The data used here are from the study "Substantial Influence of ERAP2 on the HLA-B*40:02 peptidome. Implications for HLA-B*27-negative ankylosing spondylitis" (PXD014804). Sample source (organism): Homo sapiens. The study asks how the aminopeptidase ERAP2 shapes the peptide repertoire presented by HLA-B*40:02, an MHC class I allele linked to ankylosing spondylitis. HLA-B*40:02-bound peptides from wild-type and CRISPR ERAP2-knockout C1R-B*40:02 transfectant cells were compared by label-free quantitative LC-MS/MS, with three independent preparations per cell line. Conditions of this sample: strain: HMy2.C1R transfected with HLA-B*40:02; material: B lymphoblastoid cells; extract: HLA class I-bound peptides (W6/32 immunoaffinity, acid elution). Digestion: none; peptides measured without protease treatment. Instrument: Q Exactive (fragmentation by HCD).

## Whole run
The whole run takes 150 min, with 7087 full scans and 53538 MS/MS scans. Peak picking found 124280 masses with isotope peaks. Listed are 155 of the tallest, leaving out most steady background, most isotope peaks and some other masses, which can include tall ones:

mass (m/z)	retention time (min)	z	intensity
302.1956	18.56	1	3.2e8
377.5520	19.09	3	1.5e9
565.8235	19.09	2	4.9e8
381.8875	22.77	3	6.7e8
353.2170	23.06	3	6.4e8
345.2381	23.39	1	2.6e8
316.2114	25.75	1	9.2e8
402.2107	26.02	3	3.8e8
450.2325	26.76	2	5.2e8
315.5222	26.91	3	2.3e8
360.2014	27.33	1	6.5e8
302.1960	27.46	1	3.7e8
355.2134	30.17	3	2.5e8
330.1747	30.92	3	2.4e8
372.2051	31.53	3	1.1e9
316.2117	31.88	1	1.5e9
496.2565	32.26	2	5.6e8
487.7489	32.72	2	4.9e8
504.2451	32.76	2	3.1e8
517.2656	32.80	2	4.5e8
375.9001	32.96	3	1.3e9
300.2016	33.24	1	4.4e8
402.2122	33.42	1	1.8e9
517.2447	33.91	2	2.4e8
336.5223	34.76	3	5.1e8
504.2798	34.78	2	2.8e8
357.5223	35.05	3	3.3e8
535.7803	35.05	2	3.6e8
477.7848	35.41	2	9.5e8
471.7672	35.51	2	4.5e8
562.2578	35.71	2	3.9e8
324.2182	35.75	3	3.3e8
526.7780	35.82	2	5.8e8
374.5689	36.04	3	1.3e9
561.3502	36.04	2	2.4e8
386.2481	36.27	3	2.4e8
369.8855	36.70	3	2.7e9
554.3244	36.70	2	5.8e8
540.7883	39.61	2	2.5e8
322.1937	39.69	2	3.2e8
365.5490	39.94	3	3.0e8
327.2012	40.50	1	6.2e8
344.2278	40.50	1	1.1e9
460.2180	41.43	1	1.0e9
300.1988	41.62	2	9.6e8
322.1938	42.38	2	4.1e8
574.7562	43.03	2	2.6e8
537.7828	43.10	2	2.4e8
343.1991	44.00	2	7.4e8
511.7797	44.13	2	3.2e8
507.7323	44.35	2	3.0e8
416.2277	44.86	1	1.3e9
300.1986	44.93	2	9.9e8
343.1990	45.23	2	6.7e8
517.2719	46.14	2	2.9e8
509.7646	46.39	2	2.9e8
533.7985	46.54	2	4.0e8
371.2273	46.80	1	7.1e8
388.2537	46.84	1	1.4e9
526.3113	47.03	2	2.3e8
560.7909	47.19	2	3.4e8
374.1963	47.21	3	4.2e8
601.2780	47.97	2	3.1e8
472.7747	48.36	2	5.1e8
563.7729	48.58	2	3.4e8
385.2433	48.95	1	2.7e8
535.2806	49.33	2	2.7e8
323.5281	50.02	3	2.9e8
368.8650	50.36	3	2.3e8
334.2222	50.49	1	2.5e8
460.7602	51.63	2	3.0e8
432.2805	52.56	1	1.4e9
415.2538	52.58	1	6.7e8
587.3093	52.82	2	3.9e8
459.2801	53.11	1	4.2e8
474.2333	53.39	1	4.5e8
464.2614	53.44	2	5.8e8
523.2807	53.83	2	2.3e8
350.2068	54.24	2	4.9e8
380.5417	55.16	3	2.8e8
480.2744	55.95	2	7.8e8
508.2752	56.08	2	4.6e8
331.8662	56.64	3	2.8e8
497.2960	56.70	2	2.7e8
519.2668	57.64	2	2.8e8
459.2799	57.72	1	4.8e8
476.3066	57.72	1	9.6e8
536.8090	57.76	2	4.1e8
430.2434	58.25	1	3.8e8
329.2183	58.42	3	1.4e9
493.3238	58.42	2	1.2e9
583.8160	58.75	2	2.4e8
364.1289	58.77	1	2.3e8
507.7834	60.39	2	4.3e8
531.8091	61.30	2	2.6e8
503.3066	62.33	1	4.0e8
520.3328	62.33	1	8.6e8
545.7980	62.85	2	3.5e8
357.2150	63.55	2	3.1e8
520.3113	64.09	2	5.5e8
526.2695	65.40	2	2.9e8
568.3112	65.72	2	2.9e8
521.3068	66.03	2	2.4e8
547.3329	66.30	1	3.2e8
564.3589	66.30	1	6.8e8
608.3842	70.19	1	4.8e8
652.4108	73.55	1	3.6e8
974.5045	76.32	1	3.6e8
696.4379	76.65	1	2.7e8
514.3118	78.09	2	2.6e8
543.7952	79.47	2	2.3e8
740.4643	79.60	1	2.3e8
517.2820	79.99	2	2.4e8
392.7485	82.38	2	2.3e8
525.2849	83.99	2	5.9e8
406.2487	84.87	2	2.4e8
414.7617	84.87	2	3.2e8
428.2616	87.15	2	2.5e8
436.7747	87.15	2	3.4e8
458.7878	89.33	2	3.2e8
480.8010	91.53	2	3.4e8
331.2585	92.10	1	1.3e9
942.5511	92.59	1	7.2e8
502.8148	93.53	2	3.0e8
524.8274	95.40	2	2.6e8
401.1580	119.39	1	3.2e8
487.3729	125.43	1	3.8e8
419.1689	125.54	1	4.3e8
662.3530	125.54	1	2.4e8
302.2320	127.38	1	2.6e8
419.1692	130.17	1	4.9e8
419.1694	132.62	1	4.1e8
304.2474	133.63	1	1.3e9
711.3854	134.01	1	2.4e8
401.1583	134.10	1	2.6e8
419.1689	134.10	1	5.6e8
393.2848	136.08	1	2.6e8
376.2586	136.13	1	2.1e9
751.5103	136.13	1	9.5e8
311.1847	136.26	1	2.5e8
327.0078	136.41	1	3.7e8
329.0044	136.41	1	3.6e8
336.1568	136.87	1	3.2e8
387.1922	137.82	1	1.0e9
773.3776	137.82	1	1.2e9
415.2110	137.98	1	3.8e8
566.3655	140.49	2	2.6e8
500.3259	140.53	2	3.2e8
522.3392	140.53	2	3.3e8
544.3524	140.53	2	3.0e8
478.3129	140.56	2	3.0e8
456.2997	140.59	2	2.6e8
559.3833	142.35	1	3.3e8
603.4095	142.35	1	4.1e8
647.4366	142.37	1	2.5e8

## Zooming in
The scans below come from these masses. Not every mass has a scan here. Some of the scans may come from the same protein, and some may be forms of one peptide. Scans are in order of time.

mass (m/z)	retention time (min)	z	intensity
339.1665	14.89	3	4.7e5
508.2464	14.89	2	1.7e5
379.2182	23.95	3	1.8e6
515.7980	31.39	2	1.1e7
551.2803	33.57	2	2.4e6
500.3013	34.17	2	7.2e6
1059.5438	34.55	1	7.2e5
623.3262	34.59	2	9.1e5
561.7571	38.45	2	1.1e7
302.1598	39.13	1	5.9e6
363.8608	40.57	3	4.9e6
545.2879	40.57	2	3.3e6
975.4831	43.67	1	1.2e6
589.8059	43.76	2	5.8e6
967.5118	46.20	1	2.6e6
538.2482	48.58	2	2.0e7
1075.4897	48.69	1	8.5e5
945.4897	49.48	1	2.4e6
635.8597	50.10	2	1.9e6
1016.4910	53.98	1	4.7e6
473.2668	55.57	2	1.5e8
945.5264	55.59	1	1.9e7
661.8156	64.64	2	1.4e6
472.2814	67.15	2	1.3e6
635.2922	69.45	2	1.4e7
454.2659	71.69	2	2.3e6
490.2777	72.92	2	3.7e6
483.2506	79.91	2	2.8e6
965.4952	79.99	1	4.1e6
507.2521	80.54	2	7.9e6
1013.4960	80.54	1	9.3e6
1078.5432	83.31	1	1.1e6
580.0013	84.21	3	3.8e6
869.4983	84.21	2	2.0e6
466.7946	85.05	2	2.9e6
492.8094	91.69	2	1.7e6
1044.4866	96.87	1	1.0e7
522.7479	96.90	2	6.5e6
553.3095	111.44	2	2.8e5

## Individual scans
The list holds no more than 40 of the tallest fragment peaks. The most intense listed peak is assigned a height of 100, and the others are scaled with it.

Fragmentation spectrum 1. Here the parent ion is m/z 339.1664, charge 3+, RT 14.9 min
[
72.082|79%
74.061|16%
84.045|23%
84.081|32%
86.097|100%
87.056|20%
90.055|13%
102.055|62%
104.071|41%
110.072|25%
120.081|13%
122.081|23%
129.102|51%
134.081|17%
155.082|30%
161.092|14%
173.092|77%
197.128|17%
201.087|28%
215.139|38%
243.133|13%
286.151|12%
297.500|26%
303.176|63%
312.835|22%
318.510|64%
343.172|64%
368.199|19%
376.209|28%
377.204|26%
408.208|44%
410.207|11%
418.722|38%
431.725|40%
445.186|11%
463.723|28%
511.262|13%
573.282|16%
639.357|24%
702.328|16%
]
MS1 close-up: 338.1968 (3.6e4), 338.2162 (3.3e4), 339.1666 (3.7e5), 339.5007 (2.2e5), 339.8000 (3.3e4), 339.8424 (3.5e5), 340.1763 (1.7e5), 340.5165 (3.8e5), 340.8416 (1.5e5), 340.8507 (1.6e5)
Peak annotations: 90.055 y1, 161.092 y2, 445.186 y4, 573.282 y5, 702.328 y6, 408.208 y7++, 201.087 b2, 463.723 b8++, 376.209 y7-CH4SO++, 173.092 a2, 84.045 Imm-E-H2O, 84.081 Imm-K-NH3, 86.097 Imm-L/I, 102.055 Imm-E, 110.072 Imm-H
Putative peptide: AELEKHM[Oxidation]AA [confident, 99%]
Protein: Ribosome-binding protein 1 (RRBP1, Q9P2E9)

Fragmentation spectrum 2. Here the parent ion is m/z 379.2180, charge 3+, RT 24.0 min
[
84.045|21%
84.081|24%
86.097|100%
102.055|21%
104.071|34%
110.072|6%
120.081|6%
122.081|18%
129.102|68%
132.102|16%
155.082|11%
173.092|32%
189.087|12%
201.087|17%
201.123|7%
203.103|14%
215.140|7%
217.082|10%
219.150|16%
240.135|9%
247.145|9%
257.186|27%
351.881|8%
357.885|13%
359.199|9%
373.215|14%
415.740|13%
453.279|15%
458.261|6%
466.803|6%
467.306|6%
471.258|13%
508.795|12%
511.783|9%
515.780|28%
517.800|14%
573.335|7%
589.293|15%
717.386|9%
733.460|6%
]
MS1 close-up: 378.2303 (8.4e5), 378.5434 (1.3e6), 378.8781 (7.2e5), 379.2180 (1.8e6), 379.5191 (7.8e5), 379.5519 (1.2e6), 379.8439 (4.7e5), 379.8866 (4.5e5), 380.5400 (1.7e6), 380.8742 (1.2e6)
Peak annotations: 132.102 y1, 453.279 y7++, 517.800 y8++, 359.199 b3, 508.795 y8-H2O++, 203.103 a2, 357.885 precursor-CH4SO+++, 373.215 precursor-H2O+++, 84.045 Imm-E-H2O, 84.081 Imm-K-NH3, 86.097 Imm-L/I, 102.055 Imm-E
Putative peptide: TEKLM[Oxidation]KEKL [confident, 99%]
Protein: A-kinase anchor protein 9 (AKAP9, Q99996)

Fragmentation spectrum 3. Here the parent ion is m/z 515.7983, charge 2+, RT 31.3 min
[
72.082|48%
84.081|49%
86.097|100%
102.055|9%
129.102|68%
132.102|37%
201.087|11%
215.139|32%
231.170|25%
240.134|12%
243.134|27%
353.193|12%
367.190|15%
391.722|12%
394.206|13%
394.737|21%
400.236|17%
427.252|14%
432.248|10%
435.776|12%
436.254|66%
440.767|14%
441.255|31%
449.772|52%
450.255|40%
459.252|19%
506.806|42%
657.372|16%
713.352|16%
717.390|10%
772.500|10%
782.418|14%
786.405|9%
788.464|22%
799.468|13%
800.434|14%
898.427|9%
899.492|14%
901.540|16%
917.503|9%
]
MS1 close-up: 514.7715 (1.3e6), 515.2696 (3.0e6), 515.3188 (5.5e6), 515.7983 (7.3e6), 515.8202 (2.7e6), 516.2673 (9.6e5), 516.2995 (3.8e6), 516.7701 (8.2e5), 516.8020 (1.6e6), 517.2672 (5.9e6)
Peak annotations: 132.102 y1, 231.170 y2, 788.464 y7, 394.737 y7++, 917.503 y8, 459.252 y8++, 243.134 b2, 800.434 b7, 899.492 b8, 450.255 b8++, 782.418 b7-H2O, 215.139 a2, 72.082 Imm-V, 84.081 Imm-K-NH3, 86.097 Imm-L/I, 102.055 Imm-E
Putative peptide: LEKRDGTVL [probable, 95%]
Protein: Protein N-lysine methyltransferase METTL21D (VCPKMT, Q9H867)

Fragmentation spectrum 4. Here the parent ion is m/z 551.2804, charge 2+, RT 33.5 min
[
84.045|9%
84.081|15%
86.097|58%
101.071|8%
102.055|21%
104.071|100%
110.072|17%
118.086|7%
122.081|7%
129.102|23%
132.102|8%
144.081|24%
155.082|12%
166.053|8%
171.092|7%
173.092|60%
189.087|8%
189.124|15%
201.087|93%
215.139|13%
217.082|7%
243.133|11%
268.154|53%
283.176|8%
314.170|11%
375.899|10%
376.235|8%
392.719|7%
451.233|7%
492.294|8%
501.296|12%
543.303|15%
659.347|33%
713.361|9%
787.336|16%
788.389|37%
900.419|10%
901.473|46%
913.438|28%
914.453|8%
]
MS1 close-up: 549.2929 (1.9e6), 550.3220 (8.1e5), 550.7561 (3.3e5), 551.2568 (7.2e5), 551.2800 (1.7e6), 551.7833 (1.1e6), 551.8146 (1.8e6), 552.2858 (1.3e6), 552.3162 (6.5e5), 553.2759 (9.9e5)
Peak annotations: 189.124 y2, 659.347 y6, 788.389 y7, 901.473 y8, 201.087 b2, 314.170 b3, 913.438 b8, 173.092 a2, 215.139 internal EL-CO, 243.133 internal EL, 84.045 Imm-E-H2O, 86.097 Imm-L/I, 101.071 Imm-Q, 102.055 Imm-E
Putative peptide: AELEGREQVA [probable, 90%]
Protein: E3 ubiquitin-protein ligase TRIM56 (TRIM56, Q9BRZ2)

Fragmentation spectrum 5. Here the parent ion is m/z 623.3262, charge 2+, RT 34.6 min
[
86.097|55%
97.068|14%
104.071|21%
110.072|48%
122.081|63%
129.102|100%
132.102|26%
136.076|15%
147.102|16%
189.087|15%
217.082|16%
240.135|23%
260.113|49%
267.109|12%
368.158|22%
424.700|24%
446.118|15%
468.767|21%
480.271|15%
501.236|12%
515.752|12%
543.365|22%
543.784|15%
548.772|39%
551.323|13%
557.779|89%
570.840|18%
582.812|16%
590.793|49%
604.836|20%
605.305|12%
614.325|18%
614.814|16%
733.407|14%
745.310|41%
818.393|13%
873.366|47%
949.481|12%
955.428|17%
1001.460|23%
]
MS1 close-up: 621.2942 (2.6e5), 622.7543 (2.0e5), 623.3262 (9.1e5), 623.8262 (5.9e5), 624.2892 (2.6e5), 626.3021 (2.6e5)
Peak annotations: 132.102 y1, 745.310 b7, 873.366 b8, 1001.460 b9, 501.236 b9++, 557.779 b10++, 548.772 b10-H2O++, 614.325 precursor-H2O++, 614.814 precursor-NH3++, 86.097 Imm-L/I
Putative peptide: REEASGDQKLL [probable, 90%]
Protein: RE1-silencing transcription factor (REST, Q13127)

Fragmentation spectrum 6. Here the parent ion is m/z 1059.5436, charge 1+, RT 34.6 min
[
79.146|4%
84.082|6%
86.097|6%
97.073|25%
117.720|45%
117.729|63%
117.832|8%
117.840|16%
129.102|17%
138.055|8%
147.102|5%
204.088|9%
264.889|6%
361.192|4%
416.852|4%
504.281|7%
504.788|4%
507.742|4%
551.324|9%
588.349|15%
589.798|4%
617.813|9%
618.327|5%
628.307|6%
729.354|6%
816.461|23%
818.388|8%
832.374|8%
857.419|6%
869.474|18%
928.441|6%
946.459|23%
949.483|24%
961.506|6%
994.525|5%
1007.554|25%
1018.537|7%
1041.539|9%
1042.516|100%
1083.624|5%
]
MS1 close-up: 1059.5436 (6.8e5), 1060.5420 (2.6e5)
Peak annotations: 588.349 y5, 816.461 y7, 628.307 b5, 729.354 b6, 857.419 b7, 1041.539 precursor-H2O, 1042.516 precursor-NH3, 86.097 Imm-L/I
Putative peptide: NEVERTQAL [confident, 99%]
Protein: Rapamycin-insensitive companion of mTOR (RICTOR, Q6R327)

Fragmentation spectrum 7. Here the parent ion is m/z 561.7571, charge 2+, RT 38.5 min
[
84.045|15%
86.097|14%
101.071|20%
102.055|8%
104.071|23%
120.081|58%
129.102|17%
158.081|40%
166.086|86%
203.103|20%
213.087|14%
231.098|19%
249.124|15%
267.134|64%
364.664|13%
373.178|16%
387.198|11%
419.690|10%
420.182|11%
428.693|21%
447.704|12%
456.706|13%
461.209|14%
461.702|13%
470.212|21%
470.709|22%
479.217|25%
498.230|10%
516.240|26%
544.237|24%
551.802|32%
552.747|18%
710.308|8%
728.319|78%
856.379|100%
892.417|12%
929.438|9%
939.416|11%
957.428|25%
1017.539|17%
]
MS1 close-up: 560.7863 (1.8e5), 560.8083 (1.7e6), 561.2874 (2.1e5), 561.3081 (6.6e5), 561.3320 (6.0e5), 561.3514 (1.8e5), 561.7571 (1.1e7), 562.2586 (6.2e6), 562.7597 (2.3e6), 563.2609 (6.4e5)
Peak annotations: 166.086 y1, 267.134 y2, 892.417 y7, 231.098 b2, 387.198 b3, 516.240 b4, 728.319 b6, 364.664 b6++, 856.379 b7, 428.693 b7++, 957.428 b8, 479.217 b8++, 249.124 y2-H2O, 213.087 b2-H2O, 498.230 b4-H2O, 710.308 b6-H2O, 419.690 b7-H2O++, 420.182 b7-NH3++, 939.416 b8-H2O, 470.212 b8-H2O++, 203.103 a2, 929.438 a8, 552.747 precursor-H2O++, 84.045 Imm-E-H2O, 101.071 Imm-Q, 102.055 Imm-E, 120.081 Imm-F, 470.709 b8-H2O++ isotope
Putative peptide: TEREPDQTF [confident, 99%]
Protein: PITH domain-containing protein 1 (PITHD1, Q9GZP4)

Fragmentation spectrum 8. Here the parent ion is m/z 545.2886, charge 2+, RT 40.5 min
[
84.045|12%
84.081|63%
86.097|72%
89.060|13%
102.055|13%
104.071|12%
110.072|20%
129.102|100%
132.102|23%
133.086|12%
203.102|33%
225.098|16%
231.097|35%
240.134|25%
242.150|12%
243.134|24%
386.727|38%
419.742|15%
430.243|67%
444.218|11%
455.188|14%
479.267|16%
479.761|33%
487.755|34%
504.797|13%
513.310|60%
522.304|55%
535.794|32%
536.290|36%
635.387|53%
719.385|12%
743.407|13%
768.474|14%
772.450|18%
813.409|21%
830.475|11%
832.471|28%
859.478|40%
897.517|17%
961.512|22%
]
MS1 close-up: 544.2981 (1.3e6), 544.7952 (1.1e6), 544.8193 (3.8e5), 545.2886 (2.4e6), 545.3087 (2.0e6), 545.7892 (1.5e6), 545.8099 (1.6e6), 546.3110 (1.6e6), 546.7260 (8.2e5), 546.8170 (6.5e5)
Peak annotations: 132.102 y1, 522.304 y4, 635.387 y5, 772.450 y6, 386.727 y6++, 859.478 y7, 430.243 y7++, 231.097 b2, 455.188 b4, 444.218 b7++, 203.102 a2, 225.098 internal SH, 84.045 Imm-E-H2O, 86.097 Imm-L/I, 102.055 Imm-E, 110.072 Imm-H
Putative peptide: TESHIYRAL [confident, 99%]
Protein: Transmembrane reductase CYB561D2 (CYB561D2, O14569)

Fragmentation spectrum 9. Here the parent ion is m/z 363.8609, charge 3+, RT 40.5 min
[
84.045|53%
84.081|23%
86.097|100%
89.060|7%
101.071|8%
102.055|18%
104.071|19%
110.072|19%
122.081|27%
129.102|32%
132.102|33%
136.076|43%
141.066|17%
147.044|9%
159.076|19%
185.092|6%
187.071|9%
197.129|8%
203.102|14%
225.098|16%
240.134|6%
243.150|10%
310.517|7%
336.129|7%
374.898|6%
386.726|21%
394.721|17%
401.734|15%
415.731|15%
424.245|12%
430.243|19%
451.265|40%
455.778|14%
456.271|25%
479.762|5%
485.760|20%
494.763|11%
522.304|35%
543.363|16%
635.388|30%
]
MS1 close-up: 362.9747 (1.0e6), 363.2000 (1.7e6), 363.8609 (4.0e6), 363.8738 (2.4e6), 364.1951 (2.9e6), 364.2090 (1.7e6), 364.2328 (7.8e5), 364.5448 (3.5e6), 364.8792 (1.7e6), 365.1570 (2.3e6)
The same neutral mass as scan 8, at another charge and at about the same time. Shared peaks include that scan's y1, y4, y5, y6++ and y7++.
Peak annotations: 132.102 y1, 522.304 y4, 635.388 y5, 386.726 y6++, 430.243 y7++, 494.763 y8++, 485.760 y8-H2O++, 203.102 a2, 225.098 internal SH, 84.045 Imm-E-H2O, 86.097 Imm-L/I, 102.055 Imm-E, 110.072 Imm-H, 136.076 Imm-Y
Putative peptide: TESHIYRAL [confident, 99%]
Protein: Transmembrane reductase CYB561D2 (CYB561D2, O14569)

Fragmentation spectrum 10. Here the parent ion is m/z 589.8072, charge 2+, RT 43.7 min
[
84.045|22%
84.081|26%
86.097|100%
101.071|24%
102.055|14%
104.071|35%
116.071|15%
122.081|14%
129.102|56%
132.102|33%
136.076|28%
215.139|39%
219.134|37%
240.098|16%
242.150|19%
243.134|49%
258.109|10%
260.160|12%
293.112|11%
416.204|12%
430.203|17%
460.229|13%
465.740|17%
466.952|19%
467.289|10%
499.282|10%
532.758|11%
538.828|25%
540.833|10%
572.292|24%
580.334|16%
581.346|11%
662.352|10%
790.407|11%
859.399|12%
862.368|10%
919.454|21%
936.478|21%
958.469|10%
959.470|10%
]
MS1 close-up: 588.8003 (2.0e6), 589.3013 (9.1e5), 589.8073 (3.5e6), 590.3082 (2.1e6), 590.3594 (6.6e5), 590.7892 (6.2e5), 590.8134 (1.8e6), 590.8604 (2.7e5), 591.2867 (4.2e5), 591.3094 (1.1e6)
Peak annotations: 132.102 y1, 260.160 y2, 936.478 y7, 243.134 b2, 499.282 b4, 662.352 b5, 790.407 b6, 919.454 b7, 460.229 b7++, 242.150 y2-H2O, 215.139 a2, 240.098 internal QE-H2O, 258.109 internal QE, 84.045 Imm-E-H2O, 84.081 Imm-K-NH3, 86.097 Imm-L/I, 101.071 Imm-Q, 102.055 Imm-E, 136.076 Imm-Y
Putative peptide: LEKQYQEQL [confident, 99%]
Protein: A-kinase anchor protein 9 (AKAP9, Q99996)

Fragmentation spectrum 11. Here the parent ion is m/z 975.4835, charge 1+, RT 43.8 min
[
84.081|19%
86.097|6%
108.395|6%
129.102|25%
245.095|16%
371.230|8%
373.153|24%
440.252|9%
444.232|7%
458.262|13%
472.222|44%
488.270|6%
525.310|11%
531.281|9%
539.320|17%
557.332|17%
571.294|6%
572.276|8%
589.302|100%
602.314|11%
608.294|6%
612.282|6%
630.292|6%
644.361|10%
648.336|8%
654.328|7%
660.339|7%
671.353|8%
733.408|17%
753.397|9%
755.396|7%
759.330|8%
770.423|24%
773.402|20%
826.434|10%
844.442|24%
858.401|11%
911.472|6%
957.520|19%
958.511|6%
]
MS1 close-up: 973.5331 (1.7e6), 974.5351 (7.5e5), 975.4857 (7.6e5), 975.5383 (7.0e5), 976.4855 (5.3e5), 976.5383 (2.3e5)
Peak annotations: 589.302 y5, 660.339 y6, 759.330 b7, 858.401 b8, 572.276 y5-NH3, 373.153 internal PM[Oxidation]Q, 472.222 internal PM[Oxidation]QV
Putative peptide: VESAPM[Oxidation]QVV [confident, 99%]
Protein: RE1-silencing transcription factor (REST, Q13127)

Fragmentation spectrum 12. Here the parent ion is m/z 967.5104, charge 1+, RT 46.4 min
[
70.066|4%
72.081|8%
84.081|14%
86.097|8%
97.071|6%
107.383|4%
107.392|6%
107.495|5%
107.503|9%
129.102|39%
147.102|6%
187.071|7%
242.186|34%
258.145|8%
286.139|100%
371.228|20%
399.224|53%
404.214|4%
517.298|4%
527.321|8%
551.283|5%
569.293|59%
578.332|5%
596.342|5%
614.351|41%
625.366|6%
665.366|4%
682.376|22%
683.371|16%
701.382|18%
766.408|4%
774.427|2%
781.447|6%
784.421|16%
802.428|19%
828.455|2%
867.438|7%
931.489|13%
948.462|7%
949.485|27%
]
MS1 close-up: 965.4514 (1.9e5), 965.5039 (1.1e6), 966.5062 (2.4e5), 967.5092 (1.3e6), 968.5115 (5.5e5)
Peak annotations: 569.293 y5, 682.376 y6, 781.447 y7, 187.071 b2, 286.139 b3, 399.224 b4, 527.321 b5, 614.351 b6, 701.382 b7, 802.428 b8, 551.283 y5-H2O, 596.342 b6-H2O, 683.371 b7-H2O, 784.421 b8-H2O, 258.145 a3, 371.228 a4, 242.186 internal LK, 404.214 internal KSST, 72.081 Imm-V, 84.081 Imm-K-NH3, 86.097 Imm-L/I
Putative peptide: GEVLKSSTF [possible, 50%] or GEVIKSSTF [possible, 50%]
Protein: Speckle-type POZ protein-like (SPOPL, Q6IQ16) (or a close relative)

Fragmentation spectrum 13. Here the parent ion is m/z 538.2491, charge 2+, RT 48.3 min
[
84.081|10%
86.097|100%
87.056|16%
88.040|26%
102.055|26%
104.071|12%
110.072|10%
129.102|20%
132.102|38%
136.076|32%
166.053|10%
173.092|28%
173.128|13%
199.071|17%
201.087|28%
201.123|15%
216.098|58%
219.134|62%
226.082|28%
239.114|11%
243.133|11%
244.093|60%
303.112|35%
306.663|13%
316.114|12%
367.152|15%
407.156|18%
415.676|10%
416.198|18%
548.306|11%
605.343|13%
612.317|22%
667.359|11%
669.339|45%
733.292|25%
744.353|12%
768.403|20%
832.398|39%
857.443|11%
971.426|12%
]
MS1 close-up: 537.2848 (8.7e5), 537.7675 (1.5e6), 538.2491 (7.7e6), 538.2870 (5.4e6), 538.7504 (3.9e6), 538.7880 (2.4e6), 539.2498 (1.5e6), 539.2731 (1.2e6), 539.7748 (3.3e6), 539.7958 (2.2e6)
Peak annotations: 166.053 y1, 303.112 y2, 416.198 y3, 612.317 y5, 306.663 y5++, 669.339 y6, 832.398 y7, 244.093 b2, 407.156 b3, 239.114 y2-CH4SO, 605.343 y6-CH4SO, 768.403 y7-CH4SO, 226.082 b2-H2O, 87.056 a1, 216.098 a2, 86.097 Imm-L/I, 102.055 Imm-E, 110.072 Imm-H, 136.076 Imm-Y
Putative peptide: NEYGPVLHM[Oxidation] [confident, 99%]
Protein: Pleiotropic regulator 1 (PLRG1, O43660)

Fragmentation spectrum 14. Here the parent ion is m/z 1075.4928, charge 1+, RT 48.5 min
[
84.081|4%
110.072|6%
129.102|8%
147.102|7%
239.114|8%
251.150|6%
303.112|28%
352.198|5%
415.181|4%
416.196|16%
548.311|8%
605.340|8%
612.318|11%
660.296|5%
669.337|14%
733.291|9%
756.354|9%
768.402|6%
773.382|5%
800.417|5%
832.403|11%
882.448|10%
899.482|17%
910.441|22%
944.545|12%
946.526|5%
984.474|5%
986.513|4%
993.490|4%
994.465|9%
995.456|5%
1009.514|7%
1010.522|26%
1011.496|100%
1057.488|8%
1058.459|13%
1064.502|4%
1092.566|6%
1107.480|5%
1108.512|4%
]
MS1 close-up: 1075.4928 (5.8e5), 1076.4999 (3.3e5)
The same neutral mass as scan 13, at another charge and at about the same time. Recurring here: scan 13's y2, y3, y5, y6 and y7.
Peak annotations: 303.112 y2, 416.196 y3, 612.318 y5, 669.337 y6, 832.403 y7, 660.296 b6, 773.382 b7, 910.441 b8, 239.114 y2-CH4SO, 352.198 y3-CH4SO, 605.340 y6-CH4SO, 768.402 y7-CH4SO, 756.354 b7-NH3, 882.448 a8, 1011.496 precursor-CH4SO, 1058.459 precursor-NH3, 110.072 Imm-H
Putative peptide: NEYGPVLHM[Oxidation] [confident, 99%]
Protein: Pleiotropic regulator 1 (PLRG1, O43660)

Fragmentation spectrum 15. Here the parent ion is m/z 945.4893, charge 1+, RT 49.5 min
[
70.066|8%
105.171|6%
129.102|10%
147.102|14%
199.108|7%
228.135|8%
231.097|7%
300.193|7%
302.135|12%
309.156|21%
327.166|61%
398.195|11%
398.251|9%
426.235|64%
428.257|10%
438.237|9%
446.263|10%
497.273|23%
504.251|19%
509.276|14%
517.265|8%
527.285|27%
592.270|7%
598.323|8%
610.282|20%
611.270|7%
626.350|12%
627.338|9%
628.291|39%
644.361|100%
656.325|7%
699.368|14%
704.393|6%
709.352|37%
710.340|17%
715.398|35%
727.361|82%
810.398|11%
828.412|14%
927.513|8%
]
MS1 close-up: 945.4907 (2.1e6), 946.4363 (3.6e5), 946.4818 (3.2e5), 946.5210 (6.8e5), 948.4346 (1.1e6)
Peak annotations: 446.263 y4, 644.361 y6, 715.398 y7, 231.097 b2, 302.135 b3, 628.291 b6, 727.361 b7, 828.412 b8, 300.193 y3-H2O, 428.257 y4-H2O, 626.350 y6-H2O, 627.338 y6-NH3, 610.282 b6-H2O, 611.270 b6-NH3, 709.352 b7-H2O, 710.340 b7-NH3, 810.398 b8-H2O, 699.368 a7, 199.108 internal PT, 228.135 internal QV, 309.156 internal PTQ-H2O, 327.166 internal PTQ, 426.235 internal PTQV, 527.285 internal PTQVT, 70.066 Imm-P
Putative peptide: TEAPTQVTV [confident, 99%]
Protein: Dual specificity tyrosine-phosphorylation-regulated kinase 1A (DYRK1A, Q13627)

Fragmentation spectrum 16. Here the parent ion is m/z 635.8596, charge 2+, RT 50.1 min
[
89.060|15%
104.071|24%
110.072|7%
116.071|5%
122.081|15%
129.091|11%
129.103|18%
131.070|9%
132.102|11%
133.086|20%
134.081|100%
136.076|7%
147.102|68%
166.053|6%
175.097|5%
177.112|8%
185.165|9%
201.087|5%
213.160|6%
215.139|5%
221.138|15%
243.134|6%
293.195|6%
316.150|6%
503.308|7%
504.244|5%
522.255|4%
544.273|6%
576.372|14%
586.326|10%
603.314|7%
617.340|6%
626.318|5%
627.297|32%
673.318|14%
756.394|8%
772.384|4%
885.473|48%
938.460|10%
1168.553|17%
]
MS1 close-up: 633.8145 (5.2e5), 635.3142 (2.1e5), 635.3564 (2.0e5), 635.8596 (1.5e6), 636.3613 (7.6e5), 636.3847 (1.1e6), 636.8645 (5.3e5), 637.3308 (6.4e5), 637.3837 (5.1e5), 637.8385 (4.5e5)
Peak annotations: nothing assigned
Putative peptide: unidentified

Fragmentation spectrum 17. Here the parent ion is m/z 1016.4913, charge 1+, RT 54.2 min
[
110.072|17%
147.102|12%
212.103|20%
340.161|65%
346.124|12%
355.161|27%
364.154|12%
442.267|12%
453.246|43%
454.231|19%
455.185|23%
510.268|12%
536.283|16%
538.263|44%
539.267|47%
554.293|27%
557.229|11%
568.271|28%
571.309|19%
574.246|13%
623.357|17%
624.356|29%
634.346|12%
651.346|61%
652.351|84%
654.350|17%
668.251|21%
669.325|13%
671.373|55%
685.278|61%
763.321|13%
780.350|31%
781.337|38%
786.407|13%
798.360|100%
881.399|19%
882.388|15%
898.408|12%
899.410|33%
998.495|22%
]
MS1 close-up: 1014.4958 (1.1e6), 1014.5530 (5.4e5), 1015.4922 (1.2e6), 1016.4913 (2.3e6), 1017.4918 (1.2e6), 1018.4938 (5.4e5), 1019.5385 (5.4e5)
Peak annotations: 671.373 y6, 786.407 y7, 346.124 b3, 685.278 b6, 798.360 b7, 899.410 b8, 442.267 y4-H2O, 654.350 y6-NH3, 898.408 y8-NH3, 668.251 b6-NH3, 780.350 b7-H2O, 781.337 b7-NH3, 881.399 b8-H2O, 882.388 b8-NH3, 212.103 internal PN, 340.161 internal PNQ, 453.246 internal PNQL, 455.185 internal DPNQ, 554.293 internal PNQLT
Putative peptide: TEDPNQLTV [confident, 99%]
Protein: Nuclear factor erythroid 2-related factor 2 (NFE2L2, Q16236)

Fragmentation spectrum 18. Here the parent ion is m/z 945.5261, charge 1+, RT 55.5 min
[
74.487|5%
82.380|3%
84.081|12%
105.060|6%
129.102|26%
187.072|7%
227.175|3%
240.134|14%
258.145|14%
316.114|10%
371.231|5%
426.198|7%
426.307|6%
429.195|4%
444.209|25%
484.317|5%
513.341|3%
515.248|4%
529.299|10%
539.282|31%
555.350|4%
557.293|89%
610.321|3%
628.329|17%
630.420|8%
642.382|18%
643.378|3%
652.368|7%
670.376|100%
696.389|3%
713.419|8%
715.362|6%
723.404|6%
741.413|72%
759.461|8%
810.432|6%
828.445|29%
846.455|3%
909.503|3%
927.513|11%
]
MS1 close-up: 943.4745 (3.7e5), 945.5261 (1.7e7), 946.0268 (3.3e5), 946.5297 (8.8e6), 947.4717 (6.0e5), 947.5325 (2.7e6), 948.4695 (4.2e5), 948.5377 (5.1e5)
Peak annotations: 630.420 y6, 759.461 y7, 187.072 b2, 316.114 b3, 444.209 b4, 557.293 b5, 670.376 b6, 741.413 b7, 828.445 b8, 258.145 y3-H2O, 371.231 y4-H2O, 484.317 y5-H2O, 426.198 b4-H2O, 539.282 b5-H2O, 652.368 b6-H2O, 723.404 b7-H2O, 810.432 b8-H2O, 529.299 a5, 642.382 a6, 713.419 a7, 927.513 precursor-H2O, 227.175 internal LI, 426.307 internal KLIA, 84.081 Imm-K-NH3
Putative peptide: GEEKLIASV [confident, 99%]
Protein: Exosome complex component RRP4 (EXOSC2, Q13868)

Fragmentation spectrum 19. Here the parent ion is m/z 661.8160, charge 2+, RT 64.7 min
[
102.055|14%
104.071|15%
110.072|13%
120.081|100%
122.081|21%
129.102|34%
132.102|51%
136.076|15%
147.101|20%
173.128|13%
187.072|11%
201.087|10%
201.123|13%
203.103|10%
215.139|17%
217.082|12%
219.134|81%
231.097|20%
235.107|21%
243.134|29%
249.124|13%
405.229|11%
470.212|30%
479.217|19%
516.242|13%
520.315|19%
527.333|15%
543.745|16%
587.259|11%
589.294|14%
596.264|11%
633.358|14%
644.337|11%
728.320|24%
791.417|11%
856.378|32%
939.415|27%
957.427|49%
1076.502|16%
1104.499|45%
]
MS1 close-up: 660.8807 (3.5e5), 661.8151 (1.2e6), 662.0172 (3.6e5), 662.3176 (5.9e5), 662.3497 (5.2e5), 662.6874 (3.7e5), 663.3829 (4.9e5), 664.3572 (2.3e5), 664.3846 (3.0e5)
Against scan 7, this peptide measures about 200.12 Da heavier. Shared peaks include scan 7's b2, b4, b6, b7, b8 and b8++.
Peak annotations: 132.102 y1, 219.134 y2, 231.097 b2, 516.242 b4, 728.320 b6, 856.378 b7, 957.427 b8, 479.217 b8++, 1104.499 b9, 596.264 b10++, 201.123 y2-H2O, 939.415 b8-H2O, 470.212 b8-H2O++, 543.745 b9-H2O++, 587.259 b10-H2O++, 203.103 a2, 1076.502 a9, 235.107 internal FS, 249.124 internal TF, 102.055 Imm-E, 120.081 Imm-F
Putative peptide: TEREPDQTFSL [confident, 99%]
Protein: PITH domain-containing protein 1 (PITHD1, Q9GZP4)

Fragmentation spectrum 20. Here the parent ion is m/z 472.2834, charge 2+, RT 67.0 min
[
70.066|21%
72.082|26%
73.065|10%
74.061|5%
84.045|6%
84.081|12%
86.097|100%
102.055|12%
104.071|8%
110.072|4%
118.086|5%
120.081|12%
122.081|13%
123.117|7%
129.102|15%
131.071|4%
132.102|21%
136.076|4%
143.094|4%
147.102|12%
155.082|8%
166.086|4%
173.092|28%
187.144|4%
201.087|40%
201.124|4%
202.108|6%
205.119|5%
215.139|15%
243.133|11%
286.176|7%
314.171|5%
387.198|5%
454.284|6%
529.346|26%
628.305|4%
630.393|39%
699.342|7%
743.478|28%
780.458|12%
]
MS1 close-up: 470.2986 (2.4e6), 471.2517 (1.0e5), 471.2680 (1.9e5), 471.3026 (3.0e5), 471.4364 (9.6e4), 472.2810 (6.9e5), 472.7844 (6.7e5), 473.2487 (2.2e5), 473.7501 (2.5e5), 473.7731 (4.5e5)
Peak annotations: 529.346 y5, 630.393 y6, 743.478 y7, 201.087 b2, 314.171 b3, 173.092 a2, 286.176 a3, 187.144 internal LT-CO, 215.139 internal LT, 243.133 internal EL, 74.061 Imm-T, 84.045 Imm-E-H2O, 86.097 Imm-L/I, 102.055 Imm-E
Putative peptide: AELTGLRLA [probable, 90%]
Protein: Serine/threonine-protein phosphatase PGAM5, mitochondrial (PGAM5, Q96HS1)

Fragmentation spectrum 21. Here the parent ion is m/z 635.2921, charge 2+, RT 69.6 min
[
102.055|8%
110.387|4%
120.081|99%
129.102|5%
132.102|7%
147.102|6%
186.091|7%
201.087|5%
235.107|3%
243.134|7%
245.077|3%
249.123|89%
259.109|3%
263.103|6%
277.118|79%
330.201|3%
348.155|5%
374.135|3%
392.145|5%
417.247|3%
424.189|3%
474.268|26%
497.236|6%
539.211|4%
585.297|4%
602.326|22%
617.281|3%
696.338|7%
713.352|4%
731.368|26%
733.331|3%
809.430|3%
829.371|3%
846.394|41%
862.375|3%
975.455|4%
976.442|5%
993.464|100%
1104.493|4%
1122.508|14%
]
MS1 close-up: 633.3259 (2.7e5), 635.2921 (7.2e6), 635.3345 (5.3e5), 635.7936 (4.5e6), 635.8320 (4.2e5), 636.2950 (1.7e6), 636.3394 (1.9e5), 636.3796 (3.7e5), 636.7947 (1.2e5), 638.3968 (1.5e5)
Peak annotations: 132.102 y1, 417.247 y3, 474.268 y4, 602.326 y5, 731.368 y6, 846.394 y7, 993.464 y8, 497.236 y8++, 1122.508 y9, 277.118 b2, 424.189 b3, 539.211 b4, 243.134 y2-H2O, 585.297 y5-NH3, 713.352 y6-H2O, 829.371 y7-NH3, 975.455 y8-H2O, 976.442 y8-NH3, 1104.493 y9-H2O, 259.109 b2-H2O, 249.123 a2, 235.107 internal FD-CO, 245.077 internal DE, 263.103 internal FD, 374.135 internal EFD-H2O, 392.145 internal EFD, 102.055 Imm-E, 120.081 Imm-F
Putative peptide: FEFDEQGREL [confident, 99%]
Protein: Elongator complex protein 1 (ELP1, O95163)

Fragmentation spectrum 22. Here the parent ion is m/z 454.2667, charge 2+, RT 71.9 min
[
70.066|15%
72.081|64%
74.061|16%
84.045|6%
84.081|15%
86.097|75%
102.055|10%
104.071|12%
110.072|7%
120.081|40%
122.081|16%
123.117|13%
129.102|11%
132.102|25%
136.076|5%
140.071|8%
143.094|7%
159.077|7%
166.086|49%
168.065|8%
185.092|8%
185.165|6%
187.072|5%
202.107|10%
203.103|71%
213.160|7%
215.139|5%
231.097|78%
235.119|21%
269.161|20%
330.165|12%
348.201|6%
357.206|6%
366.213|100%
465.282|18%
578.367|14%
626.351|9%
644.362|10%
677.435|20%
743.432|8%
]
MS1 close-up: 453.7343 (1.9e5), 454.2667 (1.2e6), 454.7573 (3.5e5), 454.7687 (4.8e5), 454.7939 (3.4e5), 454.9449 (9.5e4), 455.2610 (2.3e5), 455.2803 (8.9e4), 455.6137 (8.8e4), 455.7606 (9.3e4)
Peak annotations: 132.102 y1, 269.161 y2, 366.213 y3, 465.282 y4, 578.367 y5, 677.435 y6, 231.097 b2, 330.165 b3, 348.201 y3-H2O, 74.061 a1, 203.103 a2, 185.165 internal VI-CO, 213.160 internal VI, 235.119 internal PH, 70.066 Imm-P, 72.081 Imm-V, 84.045 Imm-E-H2O, 86.097 Imm-L/I, 102.055 Imm-E, 110.072 Imm-H
Putative peptide: TEVIVPHL [confident, 99%]
Protein: Ubiquitin-like modifier-activating enzyme 6 (UBA6, A0AVT1)

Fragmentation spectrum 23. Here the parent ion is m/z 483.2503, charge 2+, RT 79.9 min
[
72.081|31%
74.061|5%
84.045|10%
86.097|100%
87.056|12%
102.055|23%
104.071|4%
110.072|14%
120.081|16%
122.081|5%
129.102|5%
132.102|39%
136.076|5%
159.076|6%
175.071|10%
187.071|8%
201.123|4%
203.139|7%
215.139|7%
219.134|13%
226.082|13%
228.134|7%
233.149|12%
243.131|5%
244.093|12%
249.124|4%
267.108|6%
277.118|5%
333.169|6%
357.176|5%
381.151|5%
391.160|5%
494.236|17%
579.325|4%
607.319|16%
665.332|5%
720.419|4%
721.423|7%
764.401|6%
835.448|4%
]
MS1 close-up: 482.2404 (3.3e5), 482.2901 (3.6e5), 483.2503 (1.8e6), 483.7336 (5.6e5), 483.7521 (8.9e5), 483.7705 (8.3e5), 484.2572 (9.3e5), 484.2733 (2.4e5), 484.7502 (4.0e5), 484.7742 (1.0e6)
Peak annotations: 132.102 y1, 219.134 y2, 277.118 b2, 391.160 b3, 201.123 y2-H2O, 249.124 a2, 175.071 internal SS, 226.082 internal EN-H2O, 228.134 internal NL, 244.093 internal EN, 357.176 internal ENL, 72.081 Imm-V, 84.045 Imm-E-H2O, 86.097 Imm-L/I, 87.056 Imm-N, 102.055 Imm-E, 120.081 Imm-F
Putative peptide: FENLGVSSL [probable, 95%]
Protein: Deoxynucleoside triphosphate triphosphohydrolase SAMHD1 (SAMHD1, Q9Y3Z3)

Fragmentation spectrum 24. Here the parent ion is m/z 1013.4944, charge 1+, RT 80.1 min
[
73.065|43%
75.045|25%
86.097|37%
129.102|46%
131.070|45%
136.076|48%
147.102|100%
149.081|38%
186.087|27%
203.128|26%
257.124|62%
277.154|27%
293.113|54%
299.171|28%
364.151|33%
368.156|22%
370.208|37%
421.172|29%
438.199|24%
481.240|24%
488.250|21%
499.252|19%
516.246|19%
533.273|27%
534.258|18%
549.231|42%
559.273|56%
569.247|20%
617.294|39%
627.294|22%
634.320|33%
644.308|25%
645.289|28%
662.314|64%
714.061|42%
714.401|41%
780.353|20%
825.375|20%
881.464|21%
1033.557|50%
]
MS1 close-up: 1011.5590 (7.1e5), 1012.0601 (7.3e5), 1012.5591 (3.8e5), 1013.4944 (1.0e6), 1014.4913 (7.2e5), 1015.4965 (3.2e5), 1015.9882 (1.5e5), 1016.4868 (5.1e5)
Peak annotations: 293.113 b2, 364.151 b3, 421.172 b4, 549.231 b5, 662.314 b6, 825.375 b7, 644.308 b6-H2O, 645.289 b6-NH3, 634.320 a6, 257.124 internal AGQ, 299.171 internal GQL, 370.208 internal AGQL, 86.097 Imm-L/I, 136.076 Imm-Y
Putative peptide: YEAGQLYGL [confident, 99%]
Protein: La-related protein 1 (LARP1, Q6PKG0)

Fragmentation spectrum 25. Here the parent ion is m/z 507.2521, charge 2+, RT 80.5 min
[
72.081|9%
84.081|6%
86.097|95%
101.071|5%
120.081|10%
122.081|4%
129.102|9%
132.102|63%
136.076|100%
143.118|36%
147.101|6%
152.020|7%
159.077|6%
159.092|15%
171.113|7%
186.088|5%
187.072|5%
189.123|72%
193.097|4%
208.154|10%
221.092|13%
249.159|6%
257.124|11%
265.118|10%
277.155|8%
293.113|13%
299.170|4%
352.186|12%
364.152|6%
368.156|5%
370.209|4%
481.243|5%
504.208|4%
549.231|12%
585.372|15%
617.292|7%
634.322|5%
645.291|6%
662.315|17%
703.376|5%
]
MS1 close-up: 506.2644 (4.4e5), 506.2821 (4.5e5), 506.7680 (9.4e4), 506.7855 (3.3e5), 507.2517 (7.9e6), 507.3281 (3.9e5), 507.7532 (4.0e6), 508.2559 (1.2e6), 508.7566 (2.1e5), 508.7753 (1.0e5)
Same neutral mass as scan 24, at another charge and at about the same time. Shared peaks include that scan's b2, b3, b5 and b6.
Peak annotations: 132.102 y1, 189.123 y2, 352.186 y3, 293.113 b2, 364.152 b3, 549.231 b5, 662.315 b6, 171.113 y2-H2O, 645.291 b6-NH3, 265.118 a2, 634.322 a6, 186.088 internal GQ, 193.097 internal YG-CO, 221.092 internal YG, 249.159 internal LY-CO, 257.124 internal AGQ, 277.155 internal LY, 299.170 internal GQL, 370.209 internal AGQL, 86.097 Imm-L/I, 101.071 Imm-Q, 136.076 Imm-Y
Putative peptide: YEAGQLYGL [confident, 99%]
Protein: La-related protein 1 (LARP1, Q6PKG0)

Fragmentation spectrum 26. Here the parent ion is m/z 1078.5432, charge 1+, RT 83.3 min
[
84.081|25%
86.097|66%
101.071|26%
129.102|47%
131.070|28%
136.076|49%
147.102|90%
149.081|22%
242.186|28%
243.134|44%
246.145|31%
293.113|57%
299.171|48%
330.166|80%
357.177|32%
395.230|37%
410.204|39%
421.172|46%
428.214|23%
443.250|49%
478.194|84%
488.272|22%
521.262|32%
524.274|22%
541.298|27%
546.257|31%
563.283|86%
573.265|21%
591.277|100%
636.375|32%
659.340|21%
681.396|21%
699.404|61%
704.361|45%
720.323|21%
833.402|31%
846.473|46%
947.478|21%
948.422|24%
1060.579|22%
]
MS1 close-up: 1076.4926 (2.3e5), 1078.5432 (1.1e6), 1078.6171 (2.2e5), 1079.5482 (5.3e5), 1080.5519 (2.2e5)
Peak annotations: 246.145 y2, 488.272 y4, 293.113 b2, 421.172 b3, 478.194 b4, 591.277 b5, 704.361 b6, 833.402 b7, 357.177 y3-H2O, 573.265 b5-H2O, 563.283 a5, 299.171 internal QGI, 428.214 internal EQGI, 86.097 Imm-L/I, 101.071 Imm-Q, 136.076 Imm-Y
Putative peptide: YEQGILENI [confident, 99%]
Protein: General transcription and DNA repair factor IIH helicase subunit XPD (ERCC2, P18074)

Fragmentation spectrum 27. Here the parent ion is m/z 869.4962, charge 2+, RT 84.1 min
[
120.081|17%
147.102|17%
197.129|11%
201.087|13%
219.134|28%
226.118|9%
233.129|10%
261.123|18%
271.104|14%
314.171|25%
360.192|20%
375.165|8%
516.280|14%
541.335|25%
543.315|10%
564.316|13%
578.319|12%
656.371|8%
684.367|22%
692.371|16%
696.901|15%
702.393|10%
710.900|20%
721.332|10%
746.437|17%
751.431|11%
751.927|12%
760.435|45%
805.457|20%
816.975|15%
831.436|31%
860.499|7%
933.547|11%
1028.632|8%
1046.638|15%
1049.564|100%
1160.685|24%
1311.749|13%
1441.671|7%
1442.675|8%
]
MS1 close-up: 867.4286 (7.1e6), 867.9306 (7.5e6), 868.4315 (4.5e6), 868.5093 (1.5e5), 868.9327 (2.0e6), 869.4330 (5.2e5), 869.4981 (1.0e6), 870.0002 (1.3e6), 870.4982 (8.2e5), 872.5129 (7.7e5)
Peak annotations: 219.134 y2, 578.319 y5, 1311.749 y11, 656.371 y11++, 201.087 b2, 314.171 b3, 564.316 b5, 692.371 b6, 805.457 b7, 933.547 b8, 1046.638 b9, 1160.685 b10, 710.900 b12++, 760.435 b13++, 816.975 b14++, 1028.632 b9-H2O, 702.393 b12-NH3++, 751.431 b13-H2O++, 751.927 b13-NH3++, 860.499 precursor-H2O++, 233.129 internal PY-CO, 261.123 internal PY, 360.192 internal PYV, 375.165 internal NPY
Putative peptide: EALIHQLKINPYVLS [confident, 99%]
Protein: Leucyl-cystinyl aminopeptidase (LNPEP, Q9UIQ6)

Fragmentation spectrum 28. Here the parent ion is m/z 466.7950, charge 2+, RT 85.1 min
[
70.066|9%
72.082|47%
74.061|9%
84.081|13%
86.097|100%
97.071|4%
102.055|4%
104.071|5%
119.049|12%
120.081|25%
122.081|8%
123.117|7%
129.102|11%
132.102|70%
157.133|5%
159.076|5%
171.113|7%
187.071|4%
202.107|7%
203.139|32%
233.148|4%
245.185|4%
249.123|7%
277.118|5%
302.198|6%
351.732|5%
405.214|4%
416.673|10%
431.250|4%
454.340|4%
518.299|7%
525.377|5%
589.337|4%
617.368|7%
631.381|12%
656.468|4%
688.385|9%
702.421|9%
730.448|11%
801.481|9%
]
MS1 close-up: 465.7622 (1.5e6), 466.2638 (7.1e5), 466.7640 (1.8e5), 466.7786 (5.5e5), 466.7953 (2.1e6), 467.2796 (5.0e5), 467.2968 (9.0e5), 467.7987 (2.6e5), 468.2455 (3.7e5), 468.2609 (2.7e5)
Peak annotations: 132.102 y1, 203.139 y2, 656.468 y6, 277.118 b2, 405.214 b3, 518.299 b4, 631.381 b5, 730.448 b6, 801.481 b7, 249.123 a2, 171.113 internal VA, 454.340 internal KLIV, 72.082 Imm-V, 84.081 Imm-K-NH3, 86.097 Imm-L/I, 102.055 Imm-E, 120.081 Imm-F
Putative peptide: FEKLIVAL [confident, 98%]
Protein: Annexin A5 (ANXA5, P08758)

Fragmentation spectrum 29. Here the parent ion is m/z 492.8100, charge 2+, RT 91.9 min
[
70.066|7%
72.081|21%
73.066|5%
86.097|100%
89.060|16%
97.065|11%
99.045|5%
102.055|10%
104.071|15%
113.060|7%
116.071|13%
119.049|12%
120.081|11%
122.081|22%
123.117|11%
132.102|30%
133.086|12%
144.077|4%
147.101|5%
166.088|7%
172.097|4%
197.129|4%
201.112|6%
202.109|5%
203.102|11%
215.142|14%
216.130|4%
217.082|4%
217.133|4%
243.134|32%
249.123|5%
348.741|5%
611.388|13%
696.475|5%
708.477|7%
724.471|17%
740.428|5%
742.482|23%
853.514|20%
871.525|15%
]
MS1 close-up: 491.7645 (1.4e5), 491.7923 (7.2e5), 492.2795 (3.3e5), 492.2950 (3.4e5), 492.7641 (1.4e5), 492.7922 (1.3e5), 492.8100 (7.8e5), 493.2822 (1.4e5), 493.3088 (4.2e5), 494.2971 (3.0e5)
Peak annotations: 132.102 y1, 742.482 y6, 871.525 y7, 243.134 b2, 611.388 b5, 724.471 b6, 853.514 b7, 215.142 a2, 696.475 a6, 72.081 Imm-V, 86.097 Imm-L/I, 102.055 Imm-E
Putative peptide: IEVRLLEL [probable, 85%] or IDRLILEL [unlikely, 10%]
Protein: Dual specificity tyrosine-phosphorylation-regulated kinase 1A (DYRK1A, Q13627)

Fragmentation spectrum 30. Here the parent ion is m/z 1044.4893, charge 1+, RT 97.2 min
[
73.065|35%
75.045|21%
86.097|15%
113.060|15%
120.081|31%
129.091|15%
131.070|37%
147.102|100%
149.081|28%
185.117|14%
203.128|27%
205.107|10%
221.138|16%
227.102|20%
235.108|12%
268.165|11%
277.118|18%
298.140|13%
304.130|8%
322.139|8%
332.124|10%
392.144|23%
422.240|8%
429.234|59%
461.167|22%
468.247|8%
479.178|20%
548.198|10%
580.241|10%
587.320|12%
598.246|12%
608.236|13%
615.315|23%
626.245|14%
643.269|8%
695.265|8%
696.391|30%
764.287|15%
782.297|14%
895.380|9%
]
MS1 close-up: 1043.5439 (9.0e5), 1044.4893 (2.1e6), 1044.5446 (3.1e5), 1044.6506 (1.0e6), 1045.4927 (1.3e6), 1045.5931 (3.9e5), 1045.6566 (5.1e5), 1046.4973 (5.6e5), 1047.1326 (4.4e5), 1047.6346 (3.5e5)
Peak annotations: 277.118 b2, 392.144 b3, 479.178 b4, 626.245 b5, 461.167 b4-H2O, 608.236 b5-H2O, 695.265 b6-H2O, 782.297 b7-H2O, 895.380 b8-H2O, 598.246 a5, 304.130 internal SFS-H2O, 322.139 internal SFS, 86.097 Imm-L/I, 120.081 Imm-F
Putative peptide: FEDSFSSIL [confident, 99%]
Protein: Nuclear factor erythroid 2-related factor 2 (NFE2L2, Q16236)

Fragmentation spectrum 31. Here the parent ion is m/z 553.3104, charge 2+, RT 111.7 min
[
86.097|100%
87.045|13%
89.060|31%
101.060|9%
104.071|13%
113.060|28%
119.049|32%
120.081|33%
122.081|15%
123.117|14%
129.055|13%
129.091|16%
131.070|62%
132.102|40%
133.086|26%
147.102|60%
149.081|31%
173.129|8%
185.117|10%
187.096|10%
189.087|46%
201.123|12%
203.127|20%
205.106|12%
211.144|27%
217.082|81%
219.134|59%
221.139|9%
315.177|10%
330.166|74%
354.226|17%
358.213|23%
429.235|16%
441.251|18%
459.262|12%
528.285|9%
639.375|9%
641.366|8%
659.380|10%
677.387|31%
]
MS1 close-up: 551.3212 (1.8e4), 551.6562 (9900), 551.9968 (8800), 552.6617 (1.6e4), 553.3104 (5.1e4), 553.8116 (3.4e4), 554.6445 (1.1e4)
Peak annotations: 132.102 y1, 219.134 y2, 677.387 y6, 217.082 b2, 330.166 b3, 429.235 b4, 639.375 b6, 201.123 y2-H2O, 659.380 y6-H2O, 189.087 a2, 211.144 internal PL, 358.213 internal PLF, 459.262 internal PLFT, 86.097 Imm-L/I, 120.081 Imm-F
Putative peptide: SEIVPLFTSL [confident, 99%]
Protein: Serine/threonine-protein phosphatase 2A 65 kDa regulatory subunit A beta isoform (PPP2R1B, P30154)

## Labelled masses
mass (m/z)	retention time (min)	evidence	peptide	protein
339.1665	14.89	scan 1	AELEKHM[Oxidation]AA	RRBP1
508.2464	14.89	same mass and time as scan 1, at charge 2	AELEKHM[Oxidation]AA	RRBP1
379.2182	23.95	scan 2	TEKLM[Oxidation]KEKL	AKAP9
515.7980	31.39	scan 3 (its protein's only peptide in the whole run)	LEKRDGTVL	VCPKMT (rests on one peptide)
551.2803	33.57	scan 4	AELEGREQVA	TRIM56
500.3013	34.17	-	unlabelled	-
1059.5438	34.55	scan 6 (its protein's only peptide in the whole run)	NEVERTQAL	RICTOR (rests on one peptide)
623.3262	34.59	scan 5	REEASGDQKLL	REST
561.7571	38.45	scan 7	TEREPDQTF	PITHD1
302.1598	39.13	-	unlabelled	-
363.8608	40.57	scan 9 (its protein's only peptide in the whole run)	TESHIYRAL	CYB561D2 (rests on one peptide)
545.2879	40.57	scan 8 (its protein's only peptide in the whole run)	TESHIYRAL	CYB561D2 (rests on one peptide)
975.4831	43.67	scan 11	VESAPM[Oxidation]QVV	REST
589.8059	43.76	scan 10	LEKQYQEQL	AKAP9
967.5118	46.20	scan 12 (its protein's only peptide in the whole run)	GEVLKSSTF (I or L uncertain)	SPOPL (or a close relative) (rests on one peptide)
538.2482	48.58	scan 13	NEYGPVLHM[Oxidation]	PLRG1
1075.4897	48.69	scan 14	NEYGPVLHM[Oxidation]	PLRG1
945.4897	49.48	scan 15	TEAPTQVTV	DYRK1A
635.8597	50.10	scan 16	unlabelled	-
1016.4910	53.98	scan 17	TEDPNQLTV	NFE2L2
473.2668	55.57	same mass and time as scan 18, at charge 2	GEEKLIASV	EXOSC2
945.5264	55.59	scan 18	GEEKLIASV	EXOSC2
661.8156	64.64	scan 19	TEREPDQTFSL	PITHD1
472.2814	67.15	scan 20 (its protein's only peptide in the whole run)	AELTGLRLA	PGAM5 (rests on one peptide)
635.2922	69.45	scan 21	FEFDEQGREL	ELP1
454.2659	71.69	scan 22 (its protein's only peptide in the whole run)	TEVIVPHL	UBA6 (rests on one peptide)
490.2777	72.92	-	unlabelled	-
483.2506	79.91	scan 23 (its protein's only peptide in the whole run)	FENLGVSSL	SAMHD1 (rests on one peptide)
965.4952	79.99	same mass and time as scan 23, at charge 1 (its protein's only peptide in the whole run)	FENLGVSSL	SAMHD1 (rests on one peptide)
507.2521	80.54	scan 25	YEAGQLYGL	LARP1
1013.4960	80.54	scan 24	YEAGQLYGL	LARP1
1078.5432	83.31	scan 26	YEQGILENI	ERCC2
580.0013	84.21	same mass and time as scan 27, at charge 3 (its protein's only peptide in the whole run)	EALIHQLKINPYVLS	LNPEP (rests on one peptide)
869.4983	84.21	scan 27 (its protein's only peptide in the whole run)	EALIHQLKINPYVLS	LNPEP (rests on one peptide)
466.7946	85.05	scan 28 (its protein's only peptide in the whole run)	FEKLIVAL	ANXA5 (rests on one peptide)
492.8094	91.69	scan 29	IEVRLLEL	DYRK1A
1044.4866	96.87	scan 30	FEDSFSSIL	NFE2L2
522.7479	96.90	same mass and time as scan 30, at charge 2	FEDSFSSIL	NFE2L2
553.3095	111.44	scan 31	SEIVPLFTSL	PPP2R1B

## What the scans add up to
- Scans 2 and 10: 2 peptides of A-kinase anchor protein 9 (AKAP9, Q99996). These scans cover residues 1432-1440 and 1998-2006 of its 3907 residues.
- Scans 5 and 11: 2 peptides of RE1-silencing transcription factor (REST, Q13127). These scans cover residues 716-724 and 873-883 of its 1097 residues.
- Scans 7 and 19: 2 peptides of PITH domain-containing protein 1 (PITHD1, Q9GZP4). These scans cover residues 119-129 of its 211 residues.
- Scans 15 and 29: 2 peptides of Dual specificity tyrosine-phosphorylation-regulated kinase 1A (DYRK1A, Q13627). These scans cover residues 202-209 and 571-579 of its 763 residues.
- Scans 17 and 30: 2 peptides of Nuclear factor erythroid 2-related factor 2 (NFE2L2, Q16236). These scans cover residues 250-258 and 260-268 of its 605 residues.